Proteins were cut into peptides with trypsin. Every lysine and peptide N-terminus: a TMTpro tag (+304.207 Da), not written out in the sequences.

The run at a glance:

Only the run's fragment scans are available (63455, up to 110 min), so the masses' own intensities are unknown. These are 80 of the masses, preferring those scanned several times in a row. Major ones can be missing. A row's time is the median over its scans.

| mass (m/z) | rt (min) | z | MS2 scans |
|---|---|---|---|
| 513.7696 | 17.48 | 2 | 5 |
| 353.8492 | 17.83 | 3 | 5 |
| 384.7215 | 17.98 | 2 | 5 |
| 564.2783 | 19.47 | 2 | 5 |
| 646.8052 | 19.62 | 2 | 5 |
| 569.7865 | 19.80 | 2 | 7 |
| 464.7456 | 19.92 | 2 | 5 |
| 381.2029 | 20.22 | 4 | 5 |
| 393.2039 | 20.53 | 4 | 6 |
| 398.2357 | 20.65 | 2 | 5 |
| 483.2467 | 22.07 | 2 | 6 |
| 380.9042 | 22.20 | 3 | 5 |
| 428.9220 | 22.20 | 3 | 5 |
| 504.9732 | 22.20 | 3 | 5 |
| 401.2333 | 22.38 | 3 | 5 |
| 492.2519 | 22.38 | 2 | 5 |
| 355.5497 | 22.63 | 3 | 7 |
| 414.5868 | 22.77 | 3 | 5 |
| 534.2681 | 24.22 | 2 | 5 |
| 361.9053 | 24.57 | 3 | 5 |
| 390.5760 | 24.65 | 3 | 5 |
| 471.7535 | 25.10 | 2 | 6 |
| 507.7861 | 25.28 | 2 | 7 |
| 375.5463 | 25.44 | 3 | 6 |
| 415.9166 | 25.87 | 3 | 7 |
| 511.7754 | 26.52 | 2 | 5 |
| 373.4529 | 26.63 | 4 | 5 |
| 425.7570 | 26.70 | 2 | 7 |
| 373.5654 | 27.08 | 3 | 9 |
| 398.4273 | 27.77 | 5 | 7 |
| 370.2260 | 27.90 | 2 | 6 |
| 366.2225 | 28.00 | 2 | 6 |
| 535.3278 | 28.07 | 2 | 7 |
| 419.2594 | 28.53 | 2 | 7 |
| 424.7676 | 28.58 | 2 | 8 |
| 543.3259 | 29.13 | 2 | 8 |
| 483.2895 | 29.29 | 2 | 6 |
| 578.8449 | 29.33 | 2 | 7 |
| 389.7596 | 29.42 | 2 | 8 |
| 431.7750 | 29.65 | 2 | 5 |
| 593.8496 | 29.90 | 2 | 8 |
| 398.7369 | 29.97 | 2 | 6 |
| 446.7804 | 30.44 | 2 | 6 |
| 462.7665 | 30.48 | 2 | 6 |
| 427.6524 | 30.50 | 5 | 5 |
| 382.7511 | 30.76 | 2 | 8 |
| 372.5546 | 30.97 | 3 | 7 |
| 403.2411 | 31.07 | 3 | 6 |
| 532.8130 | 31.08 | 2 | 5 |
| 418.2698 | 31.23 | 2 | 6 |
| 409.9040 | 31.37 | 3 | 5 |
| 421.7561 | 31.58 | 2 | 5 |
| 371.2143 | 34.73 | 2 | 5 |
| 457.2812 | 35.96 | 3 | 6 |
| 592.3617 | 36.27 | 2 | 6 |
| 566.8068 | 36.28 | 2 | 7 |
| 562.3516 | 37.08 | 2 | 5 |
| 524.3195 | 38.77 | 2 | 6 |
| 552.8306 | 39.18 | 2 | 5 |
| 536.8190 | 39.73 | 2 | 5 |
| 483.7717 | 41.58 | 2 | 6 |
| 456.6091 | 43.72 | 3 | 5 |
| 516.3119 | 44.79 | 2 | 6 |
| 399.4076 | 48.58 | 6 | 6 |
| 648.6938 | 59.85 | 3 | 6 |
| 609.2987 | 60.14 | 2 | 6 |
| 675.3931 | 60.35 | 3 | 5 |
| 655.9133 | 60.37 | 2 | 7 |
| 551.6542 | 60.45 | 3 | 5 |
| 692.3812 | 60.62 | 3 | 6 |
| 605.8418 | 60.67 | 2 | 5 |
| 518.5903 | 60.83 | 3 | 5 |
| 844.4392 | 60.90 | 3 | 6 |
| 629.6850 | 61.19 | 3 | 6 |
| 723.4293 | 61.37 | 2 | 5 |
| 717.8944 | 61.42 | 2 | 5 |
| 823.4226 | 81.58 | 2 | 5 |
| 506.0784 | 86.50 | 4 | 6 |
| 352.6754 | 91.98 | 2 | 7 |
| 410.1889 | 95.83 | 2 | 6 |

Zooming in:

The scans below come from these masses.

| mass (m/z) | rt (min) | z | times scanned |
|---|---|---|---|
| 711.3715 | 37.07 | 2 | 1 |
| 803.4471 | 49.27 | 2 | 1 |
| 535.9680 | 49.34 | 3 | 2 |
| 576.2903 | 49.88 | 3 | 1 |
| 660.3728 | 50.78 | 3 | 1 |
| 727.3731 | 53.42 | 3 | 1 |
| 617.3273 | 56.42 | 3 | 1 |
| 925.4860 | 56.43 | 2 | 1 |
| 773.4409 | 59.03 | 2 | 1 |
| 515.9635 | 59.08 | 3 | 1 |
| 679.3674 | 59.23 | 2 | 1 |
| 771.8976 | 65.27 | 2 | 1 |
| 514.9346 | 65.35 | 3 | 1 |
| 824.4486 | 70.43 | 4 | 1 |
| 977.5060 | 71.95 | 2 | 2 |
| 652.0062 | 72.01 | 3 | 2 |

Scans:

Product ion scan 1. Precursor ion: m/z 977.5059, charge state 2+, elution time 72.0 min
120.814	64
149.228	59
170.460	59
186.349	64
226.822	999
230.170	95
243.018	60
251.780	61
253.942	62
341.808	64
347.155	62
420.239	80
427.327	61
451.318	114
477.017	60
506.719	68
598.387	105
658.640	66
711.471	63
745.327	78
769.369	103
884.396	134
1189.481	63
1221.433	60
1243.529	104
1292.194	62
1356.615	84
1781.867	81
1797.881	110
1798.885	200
Assignments:
y1 +K	451.318
y2 +F	598.387
y3 +L	711.471
b1 +D	420.239
b4 +SFD	769.369
b5 +D	884.396
b9	1243.529
b10 +L	1356.615
Likeliest peptide: DSFDDSSANLFK, near certain

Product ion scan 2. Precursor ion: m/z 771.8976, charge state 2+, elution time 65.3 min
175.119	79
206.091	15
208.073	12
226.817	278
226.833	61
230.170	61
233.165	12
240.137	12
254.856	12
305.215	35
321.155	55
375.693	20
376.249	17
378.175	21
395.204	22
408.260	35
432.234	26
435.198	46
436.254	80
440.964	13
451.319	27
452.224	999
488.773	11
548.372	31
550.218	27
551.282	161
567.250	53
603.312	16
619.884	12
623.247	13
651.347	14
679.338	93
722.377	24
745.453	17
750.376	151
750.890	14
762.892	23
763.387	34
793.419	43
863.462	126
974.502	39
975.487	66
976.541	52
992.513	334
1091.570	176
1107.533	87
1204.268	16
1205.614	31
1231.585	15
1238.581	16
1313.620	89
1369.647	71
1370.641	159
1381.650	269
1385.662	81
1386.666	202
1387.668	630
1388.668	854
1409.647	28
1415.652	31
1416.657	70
Assignments:
y1 +R	175.119
y3 +GY	395.204
y4 +G	452.224
y5 +D	567.250
y7 +LL	793.419
y9 +QA	992.513
y10 +D	1107.533
b1 +M	436.254
b2 +D	551.282
b3 +Q	679.338
b4 +A	750.376
b5 +L	863.462
b6 +L	976.541
b7 +D	1091.570
b9 +GG	1205.614
y2-NH3	321.155
y3-NH3	378.175
y4-NH3	435.198
y9-H2O	974.502
y9-NH3	975.487
a1	408.260
a3	651.347
a4	722.377
p-H2O^2+	762.892
p-NH3^2+	763.387
tag ion	305.215
Likeliest peptide: MDQALLDGGYR, near certain

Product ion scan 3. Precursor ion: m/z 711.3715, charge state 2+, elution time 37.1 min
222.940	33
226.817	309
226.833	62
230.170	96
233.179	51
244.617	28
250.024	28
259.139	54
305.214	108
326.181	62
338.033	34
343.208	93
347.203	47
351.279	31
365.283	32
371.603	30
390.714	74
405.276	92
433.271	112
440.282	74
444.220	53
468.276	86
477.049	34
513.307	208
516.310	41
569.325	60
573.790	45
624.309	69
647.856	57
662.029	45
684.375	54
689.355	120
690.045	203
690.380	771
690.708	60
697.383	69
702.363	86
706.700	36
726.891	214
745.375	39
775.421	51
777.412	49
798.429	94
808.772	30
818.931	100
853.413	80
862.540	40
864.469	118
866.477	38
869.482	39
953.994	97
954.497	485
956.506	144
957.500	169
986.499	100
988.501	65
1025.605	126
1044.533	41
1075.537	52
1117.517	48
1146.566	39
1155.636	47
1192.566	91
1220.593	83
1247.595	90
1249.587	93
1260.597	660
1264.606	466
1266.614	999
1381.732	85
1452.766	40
Assignments:
y3 +ATR	347.203
y5 +YN	624.309
y7 +QT	853.413
b1 +Y	468.276
b2 +T	569.325
b3 +Q	697.383
b4 +T	798.429
b6 +YN	1075.537
b7 +A	1146.566
y2-NH3	259.139
y4-NH3	444.220
a1	440.282
p-H2O^2+	702.363
tag ion	305.214
Likeliest peptide: YTQTYNATR, likely

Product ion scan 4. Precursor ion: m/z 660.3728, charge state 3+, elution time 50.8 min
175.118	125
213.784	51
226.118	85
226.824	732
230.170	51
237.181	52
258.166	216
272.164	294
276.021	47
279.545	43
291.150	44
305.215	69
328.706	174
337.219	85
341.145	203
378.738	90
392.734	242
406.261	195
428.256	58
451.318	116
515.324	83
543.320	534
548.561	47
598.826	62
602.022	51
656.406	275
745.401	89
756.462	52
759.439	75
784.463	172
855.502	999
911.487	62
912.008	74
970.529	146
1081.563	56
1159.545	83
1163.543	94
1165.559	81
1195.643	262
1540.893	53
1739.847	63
Assignments:
y1 +R	175.118
y8	855.502
y8^2+	428.256
y9 +D	970.529
y11 +PQ	1195.643
b1 +T	406.261
b2 +H	543.320
b2^2+	272.164
b3 +L	656.406
b3^2+	328.706
b4 +Q	784.463
b4^2+	392.734
y10-NH3	1081.563
b11-NH3^2+	745.401
a2	515.324
a4	756.462
int. QP	226.118
int. PQD	341.145
tag ion	305.215
Likeliest peptide: THLQPQDPTLAQAVR, near certain

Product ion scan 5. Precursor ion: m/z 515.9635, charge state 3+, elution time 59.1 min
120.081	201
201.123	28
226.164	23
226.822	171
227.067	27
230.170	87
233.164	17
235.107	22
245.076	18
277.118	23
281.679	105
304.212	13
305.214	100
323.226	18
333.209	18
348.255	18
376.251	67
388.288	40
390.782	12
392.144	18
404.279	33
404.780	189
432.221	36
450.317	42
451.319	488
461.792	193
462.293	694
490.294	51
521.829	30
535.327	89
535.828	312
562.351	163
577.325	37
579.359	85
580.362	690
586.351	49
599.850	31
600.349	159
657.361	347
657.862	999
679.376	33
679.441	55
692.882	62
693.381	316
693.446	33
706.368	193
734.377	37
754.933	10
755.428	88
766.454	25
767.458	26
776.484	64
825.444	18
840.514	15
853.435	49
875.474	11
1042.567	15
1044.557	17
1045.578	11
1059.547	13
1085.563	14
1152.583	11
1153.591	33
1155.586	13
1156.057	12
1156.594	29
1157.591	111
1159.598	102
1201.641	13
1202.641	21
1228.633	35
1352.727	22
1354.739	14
Assignments:
y1 +K	451.319
y1^2+	226.164
y2 +E	580.362
y3 +L	693.446
y4 +F	840.514
b1 +A	376.251
b2 +N	490.294
b3 +S	577.325
b4 +E	706.368
b5 +F	853.435
y2-H2O	562.351
y2-H2O^2+	281.679
a1	348.255
a5	825.444
imm. F	120.081
tag ion	305.214
Likeliest peptide: ANSEFLEK, near certain

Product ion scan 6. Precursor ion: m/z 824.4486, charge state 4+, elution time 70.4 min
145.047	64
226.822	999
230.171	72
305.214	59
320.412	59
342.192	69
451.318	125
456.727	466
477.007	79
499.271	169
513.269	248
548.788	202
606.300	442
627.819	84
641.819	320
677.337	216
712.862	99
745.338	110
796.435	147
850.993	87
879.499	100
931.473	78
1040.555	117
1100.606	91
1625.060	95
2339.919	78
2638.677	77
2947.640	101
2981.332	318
Assignments:
y1 +K	451.318
y4 +DTE	796.435
y6 +PF	1040.555
y9^2+ +VKE	850.993
y10^2+ +G	879.499
b4^2+	342.192
b6^2+ +ND	456.727
b7^2+ +I	513.269
b8^2+ +A	548.788
b9^2+ +D	606.300
b10^2+ +A	641.819
b11^2+ +A	677.337
b12^2+ +A	712.862
tag ion	305.214
Likeliest peptide: PSHGNDIADAAALGVKEPFDTEK, near certain

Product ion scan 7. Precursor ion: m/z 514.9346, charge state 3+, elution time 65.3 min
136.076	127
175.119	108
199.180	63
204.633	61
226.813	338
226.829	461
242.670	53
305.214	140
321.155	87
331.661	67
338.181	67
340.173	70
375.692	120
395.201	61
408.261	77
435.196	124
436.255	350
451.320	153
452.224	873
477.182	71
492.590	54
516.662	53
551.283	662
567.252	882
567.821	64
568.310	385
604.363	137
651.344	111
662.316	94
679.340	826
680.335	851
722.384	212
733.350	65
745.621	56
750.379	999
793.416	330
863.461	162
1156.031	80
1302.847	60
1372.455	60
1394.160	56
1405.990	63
Same neutral mass as scan 2, at another charge and at about the same time. The peaks in common include that scan's b3, b4, b5, y1, y3, y4, y5 and y7.
Assignments:
y1 +R	175.119
y2 +Y	338.181
y3 +G	395.201
y4 +G	452.224
y5 +D	567.252
y6 +L	680.335
y7 +L	793.416
b1 +M	436.255
b2 +D	551.283
b3 +Q	679.340
b4 +A	750.379
b5 +L	863.461
y2-NH3	321.155
y4-NH3	435.196
b3-NH3	662.316
b4-NH3	733.350
a1	408.261
a3	651.344
a4	722.384
imm. Y	136.076
tag ion	305.214
Likeliest peptide: MDQALLDGGYR, near certain

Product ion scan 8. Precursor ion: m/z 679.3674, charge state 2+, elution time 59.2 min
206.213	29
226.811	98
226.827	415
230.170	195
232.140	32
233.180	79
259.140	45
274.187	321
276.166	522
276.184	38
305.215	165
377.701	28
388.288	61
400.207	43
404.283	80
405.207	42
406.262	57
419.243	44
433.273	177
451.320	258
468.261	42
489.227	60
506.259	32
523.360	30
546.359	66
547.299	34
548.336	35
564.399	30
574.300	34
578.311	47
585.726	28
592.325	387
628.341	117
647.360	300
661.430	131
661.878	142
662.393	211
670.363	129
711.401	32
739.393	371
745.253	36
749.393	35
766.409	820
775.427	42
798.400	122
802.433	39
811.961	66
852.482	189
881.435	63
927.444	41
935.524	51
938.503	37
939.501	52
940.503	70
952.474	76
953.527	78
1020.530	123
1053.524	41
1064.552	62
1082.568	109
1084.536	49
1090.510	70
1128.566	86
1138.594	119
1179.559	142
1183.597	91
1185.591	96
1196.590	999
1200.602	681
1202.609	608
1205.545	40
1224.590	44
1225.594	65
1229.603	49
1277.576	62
Assignments:
y2 +TR	276.166
y3 +E	405.207
y4 +T	506.259
y6 +FL	766.409
y7 +D	881.435
y8 +A	952.474
b1 +T	406.262
b3 +AD	592.325
b4 +F	739.393
b5 +L	852.482
b6 +T	953.527
b7 +E	1082.568
y2-NH3	259.140
y4-NH3	489.227
b6-H2O	935.524
b7-H2O	1064.552
a4	711.401
p-H2O^2+	670.363
tag ion	305.215
Likeliest peptide: TADFLTETR, near certain
Likely co-fragmented peptide: QLDNKDIADYEHNQLMR, charge 4, m/z 678.61; its peaks: y3 419.243, b2 546.359, y4 547.299, b4 775.427, y6 798.400, y7 927.444, y8 1090.510

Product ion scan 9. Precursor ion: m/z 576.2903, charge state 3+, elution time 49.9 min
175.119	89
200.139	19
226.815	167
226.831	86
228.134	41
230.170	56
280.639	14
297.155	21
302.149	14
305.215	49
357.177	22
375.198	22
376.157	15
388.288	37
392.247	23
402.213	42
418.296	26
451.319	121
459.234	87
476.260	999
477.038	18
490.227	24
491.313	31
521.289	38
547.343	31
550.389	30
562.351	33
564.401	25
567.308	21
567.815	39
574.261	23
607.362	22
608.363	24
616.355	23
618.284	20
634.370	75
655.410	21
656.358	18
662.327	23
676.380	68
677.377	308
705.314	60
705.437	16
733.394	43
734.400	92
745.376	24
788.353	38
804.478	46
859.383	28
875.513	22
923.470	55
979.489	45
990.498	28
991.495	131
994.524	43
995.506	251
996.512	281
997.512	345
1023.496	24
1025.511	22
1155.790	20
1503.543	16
Assignments:
y1 +R	175.119
y3 +EA	375.198
y4 +D	490.227
y5 +Q	618.284
y6 +S	705.314
b1 +L	418.296
b2 +E	547.343
b3 +S	634.370
b5 +VA	804.478
b6 +A	875.513
y7-CH4SO	788.353
y8-CH4SO	859.383
b3-H2O	616.355
tag ion	305.215
Likeliest peptide: LESVAAM[+15.9949]SQDEAR, very likely

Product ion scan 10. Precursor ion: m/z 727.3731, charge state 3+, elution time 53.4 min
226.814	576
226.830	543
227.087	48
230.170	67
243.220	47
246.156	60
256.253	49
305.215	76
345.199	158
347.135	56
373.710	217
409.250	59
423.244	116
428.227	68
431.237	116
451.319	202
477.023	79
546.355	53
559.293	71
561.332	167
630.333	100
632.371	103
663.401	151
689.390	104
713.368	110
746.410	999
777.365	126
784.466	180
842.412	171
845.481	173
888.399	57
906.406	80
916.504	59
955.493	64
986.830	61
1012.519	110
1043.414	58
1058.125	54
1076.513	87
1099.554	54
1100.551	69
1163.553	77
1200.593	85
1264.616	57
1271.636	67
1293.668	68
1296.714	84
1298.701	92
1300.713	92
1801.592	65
Assignments:
y2 +AR	246.156
y4 +NA	431.237
y5 +Q	559.293
y6 +A	630.333
y7 +M[+15.9949]	777.365
y8 +E	906.406
y10 +GL	1076.513
y11 +S	1163.553
b3 +AAN	561.332
b4 +A	632.371
b5 +G	689.390
b6 +G	746.410
b7 +V	845.481
y7-CH4SO	713.368
y8-CH4SO	842.412
y8-H2O	888.399
y9-CH4SO	955.493
y10-CH4SO	1012.519
y11-CH4SO	1099.554
y12-CH4SO	1200.593
y13-CH4SO	1271.636
tag ion	305.215
y11-CH4SO iso1	1100.551
Likeliest peptide: AANAGGVATSGLEM[+15.9949]AQNAAR, near certain

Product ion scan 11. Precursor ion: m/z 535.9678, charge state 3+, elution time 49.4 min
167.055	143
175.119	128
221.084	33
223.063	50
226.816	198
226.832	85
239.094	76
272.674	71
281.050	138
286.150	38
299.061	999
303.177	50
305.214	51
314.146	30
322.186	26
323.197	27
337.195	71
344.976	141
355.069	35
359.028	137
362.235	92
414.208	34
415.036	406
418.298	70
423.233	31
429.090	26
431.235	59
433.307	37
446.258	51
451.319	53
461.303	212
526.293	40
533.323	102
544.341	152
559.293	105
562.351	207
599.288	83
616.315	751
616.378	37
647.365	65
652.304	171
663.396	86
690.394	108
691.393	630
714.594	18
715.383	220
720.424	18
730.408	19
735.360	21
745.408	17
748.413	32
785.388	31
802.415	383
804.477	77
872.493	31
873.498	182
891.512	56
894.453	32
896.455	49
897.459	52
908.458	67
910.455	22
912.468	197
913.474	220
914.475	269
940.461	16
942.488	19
Assignments:
y1 +R	175.119
y2 +Q	303.177
y3 +Q	431.235
y4 +Q	559.293
y5 +G	616.315
y6 +V	715.383
y7 +S	802.415
b1 +G	362.235
b2 +V	461.303
b3 +T	562.351
b4 +E	691.393
b5 +L	804.477
b6 +S	891.512
y2-NH3	286.150
y3-NH3	414.208
y5-NH3	599.288
y7-NH3	785.388
b3-H2O	544.341
b6-H2O	873.498
a2	433.307
a4	663.396
int. GQQ	314.146
tag ion	305.214
Likeliest peptide: GVTELSVGQQQR, near certain

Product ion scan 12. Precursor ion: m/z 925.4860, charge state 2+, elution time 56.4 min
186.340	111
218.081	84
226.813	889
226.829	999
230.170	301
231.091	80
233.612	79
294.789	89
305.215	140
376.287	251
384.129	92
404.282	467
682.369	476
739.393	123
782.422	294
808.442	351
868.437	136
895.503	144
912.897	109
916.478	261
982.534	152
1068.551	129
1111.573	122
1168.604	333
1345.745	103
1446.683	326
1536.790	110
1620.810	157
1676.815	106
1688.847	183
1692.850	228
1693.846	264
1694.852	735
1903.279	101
Assignments:
y4	782.422
y5 +L	895.503
y6 +S	982.534
y7 +E	1111.573
y8 +G	1168.604
y10 +YD	1446.683
b1 +V	404.282
b3 +YD	682.369
b4 +G	739.393
b5 +E	868.437
b7 +SL	1068.551
b9^2+ +KD	808.442
a1	376.287
p-H2O^2+	916.478
tag ion	305.215
Likeliest peptide: VYDGESLKDTD, near certain

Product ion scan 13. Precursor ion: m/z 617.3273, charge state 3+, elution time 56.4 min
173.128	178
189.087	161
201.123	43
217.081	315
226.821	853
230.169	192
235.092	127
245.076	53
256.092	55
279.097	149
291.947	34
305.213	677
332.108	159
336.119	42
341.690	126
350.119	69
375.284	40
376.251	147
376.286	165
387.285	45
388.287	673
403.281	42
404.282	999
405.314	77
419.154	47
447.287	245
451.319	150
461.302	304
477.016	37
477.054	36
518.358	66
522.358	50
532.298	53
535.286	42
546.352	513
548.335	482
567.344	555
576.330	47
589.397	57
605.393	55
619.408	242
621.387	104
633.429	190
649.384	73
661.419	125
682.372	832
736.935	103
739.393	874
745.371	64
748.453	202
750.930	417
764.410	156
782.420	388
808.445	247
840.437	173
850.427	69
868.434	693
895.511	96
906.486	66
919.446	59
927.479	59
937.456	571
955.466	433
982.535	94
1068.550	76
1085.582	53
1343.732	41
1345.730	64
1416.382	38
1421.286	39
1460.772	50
The same neutral mass as scan 12, at another charge and at about the same time. Shared peaks include scan 12's b3, b4, b5, b7, b9^2+, y4, y5 and y6.
Assignments:
y2 +TD	235.092
y3 +D	350.119
y4 +K	782.420
y5 +L	895.511
y6 +S	982.535
b1 +V	404.282
b2 +Y	567.344
b3 +D	682.372
b4 +G	739.393
b5 +E	868.434
b6 +S	955.466
b7 +L	1068.550
b8^2+ +K	750.930
b9^2+ +D	808.445
y2-H2O	217.081
y3-H2O	332.108
y4-H2O	764.410
b5-H2O	850.427
b6-H2O	937.456
a1	376.286
a5	840.437
a6	927.479
int. SL-CO	173.128
int. SL	201.123
int. YD	279.097
int. YDG	336.119
int. KD	548.335
int. KDT	649.384
int. LKD	661.419
int. SLKD	748.453
tag ion	305.213
Likeliest peptide: VYDGESLKDTD, near certain

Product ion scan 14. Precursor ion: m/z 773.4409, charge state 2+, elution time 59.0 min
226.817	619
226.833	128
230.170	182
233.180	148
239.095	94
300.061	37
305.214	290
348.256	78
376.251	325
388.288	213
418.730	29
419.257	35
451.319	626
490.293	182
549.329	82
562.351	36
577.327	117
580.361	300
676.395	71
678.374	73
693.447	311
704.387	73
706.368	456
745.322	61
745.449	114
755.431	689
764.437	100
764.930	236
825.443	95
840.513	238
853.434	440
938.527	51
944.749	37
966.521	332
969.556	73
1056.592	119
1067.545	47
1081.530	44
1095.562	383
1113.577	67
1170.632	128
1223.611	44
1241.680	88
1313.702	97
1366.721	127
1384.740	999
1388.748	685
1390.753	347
The same neutral mass as scan 5, at another charge and at about the same time. The peaks in common include scan 5's b2, b3, b4, b5, y1, y2, y3 and y4.
Assignments:
y1 +K	451.319
y2 +E	580.361
y3 +L	693.447
y4 +F	840.513
y5 +E	969.556
y6 +S	1056.592
y7 +N	1170.632
b1 +A	376.251
b2 +N	490.293
b3 +S	577.327
b4 +E	706.368
b5 +F	853.434
b6 +L	966.521
b7 +E	1095.562
y2-H2O	562.351
a1	348.256
a3	549.329
a4	678.374
a5	825.443
a6	938.527
p-H2O^2+	764.437
p-NH3^2+	764.930
tag ion	305.214
Likeliest peptide: ANSEFLEK, near certain

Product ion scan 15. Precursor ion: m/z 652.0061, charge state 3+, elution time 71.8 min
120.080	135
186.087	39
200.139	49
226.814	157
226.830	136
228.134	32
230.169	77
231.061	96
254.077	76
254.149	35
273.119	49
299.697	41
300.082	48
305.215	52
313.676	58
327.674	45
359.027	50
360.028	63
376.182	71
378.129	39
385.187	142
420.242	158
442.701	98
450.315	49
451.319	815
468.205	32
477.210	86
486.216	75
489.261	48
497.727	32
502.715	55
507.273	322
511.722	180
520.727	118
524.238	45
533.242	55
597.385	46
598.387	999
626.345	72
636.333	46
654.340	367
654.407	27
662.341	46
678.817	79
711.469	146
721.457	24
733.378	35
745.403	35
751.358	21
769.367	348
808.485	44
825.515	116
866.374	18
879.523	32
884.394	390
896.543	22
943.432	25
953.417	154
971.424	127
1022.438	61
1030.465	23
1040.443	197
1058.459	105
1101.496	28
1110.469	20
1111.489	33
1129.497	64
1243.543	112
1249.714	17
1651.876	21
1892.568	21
Same neutral mass as scan 1, at another charge and at about the same time. The peaks in common include that scan's b1, b4, b5, b9, y1, y2 and y3.
Assignments:
y1 +K	451.319
y2 +F	598.387
y2^2+	299.697
y3 +L	711.469
y4 +N	825.515
y5 +A	896.543
b1 +D	420.242
b2 +S	507.273
b3 +F	654.340
b4 +D	769.367
b5 +D	884.394
b6 +S	971.424
b7 +S	1058.459
b8 +A	1129.497
b9 +N	1243.543
y4-NH3	808.485
y5-NH3	879.523
b2-H2O	489.261
b3-H2O	636.333
b4-H2O	751.358
b6-H2O	953.417
b7-H2O	1040.443
b8-H2O	1111.489
a3	626.345
a6	943.432
a7	1030.465
a8	1101.496
int. AN	186.087
int. NL-CO	200.139
int. NL	228.134
int. DD	231.061
int. SAN	273.119
int. FDD	378.129
imm. F	120.080
tag ion	305.215
Likeliest peptide: DSFDDSSANLFK, near certain

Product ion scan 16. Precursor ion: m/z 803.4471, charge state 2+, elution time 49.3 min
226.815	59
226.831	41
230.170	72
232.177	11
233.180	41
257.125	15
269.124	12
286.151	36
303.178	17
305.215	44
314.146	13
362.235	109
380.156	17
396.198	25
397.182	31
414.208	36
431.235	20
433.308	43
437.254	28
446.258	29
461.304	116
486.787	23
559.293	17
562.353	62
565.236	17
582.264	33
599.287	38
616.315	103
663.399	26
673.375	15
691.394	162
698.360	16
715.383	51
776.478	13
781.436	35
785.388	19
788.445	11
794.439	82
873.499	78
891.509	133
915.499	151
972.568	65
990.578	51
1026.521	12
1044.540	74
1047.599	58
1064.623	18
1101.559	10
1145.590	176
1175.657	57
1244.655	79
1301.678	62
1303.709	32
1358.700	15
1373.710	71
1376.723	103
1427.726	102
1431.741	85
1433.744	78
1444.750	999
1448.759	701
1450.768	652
The same neutral mass as scan 11, in a different charge state and at about the same time. Recurring here: that scan's b3, b4, b6, y2, y3, y4, y5 and y6.
Assignments:
y2 +QR	303.178
y3 +Q	431.235
y4 +Q	559.293
y5 +G	616.315
y6 +V	715.383
y8 +LS	915.499
y9 +E	1044.540
y10 +T	1145.590
y11 +V	1244.655
b1 +G	362.235
b2 +V	461.304
b3 +T	562.353
b4 +E	691.394
b6 +LS	891.509
b7 +V	990.578
b8 +G	1047.599
b9 +Q	1175.657
b10 +Q	1303.709
y2-NH3	286.151
y3-NH3	414.208
y5-NH3	599.287
y6-NH3	698.360
y7-NH3	785.388
y9-H2O	1026.521
b6-H2O	873.499
b7-H2O	972.568
a2	433.308
a4	663.399
p-H2O^2+	794.439
int. GQQ	314.146
tag ion	305.215
Likeliest peptide: GVTELSVGQQQR, near certain

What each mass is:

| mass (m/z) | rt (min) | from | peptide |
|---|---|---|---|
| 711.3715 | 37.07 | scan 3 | YTQTYNATR (uncertain) |
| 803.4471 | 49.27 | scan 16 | GVTELSVGQQQR |
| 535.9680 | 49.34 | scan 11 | GVTELSVGQQQR |
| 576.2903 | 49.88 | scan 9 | LESVAAM[+15.9949]SQDEAR |
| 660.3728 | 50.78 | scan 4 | THLQPQDPTLAQAVR |
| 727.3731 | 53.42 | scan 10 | AANAGGVATSGLEM[+15.9949]AQNAAR |
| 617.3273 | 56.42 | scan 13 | VYDGESLKDTD |
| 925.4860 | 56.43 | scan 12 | VYDGESLKDTD |
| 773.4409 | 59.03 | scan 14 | ANSEFLEK |
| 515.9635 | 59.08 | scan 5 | ANSEFLEK |
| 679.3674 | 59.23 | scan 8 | TADFLTETR |
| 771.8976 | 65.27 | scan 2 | MDQALLDGGYR |
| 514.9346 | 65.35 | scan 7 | MDQALLDGGYR |
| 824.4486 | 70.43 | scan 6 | PSHGNDIADAAALGVKEPFDTEK |
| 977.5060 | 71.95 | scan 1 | DSFDDSSANLFK |
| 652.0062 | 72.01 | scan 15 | DSFDDSSANLFK |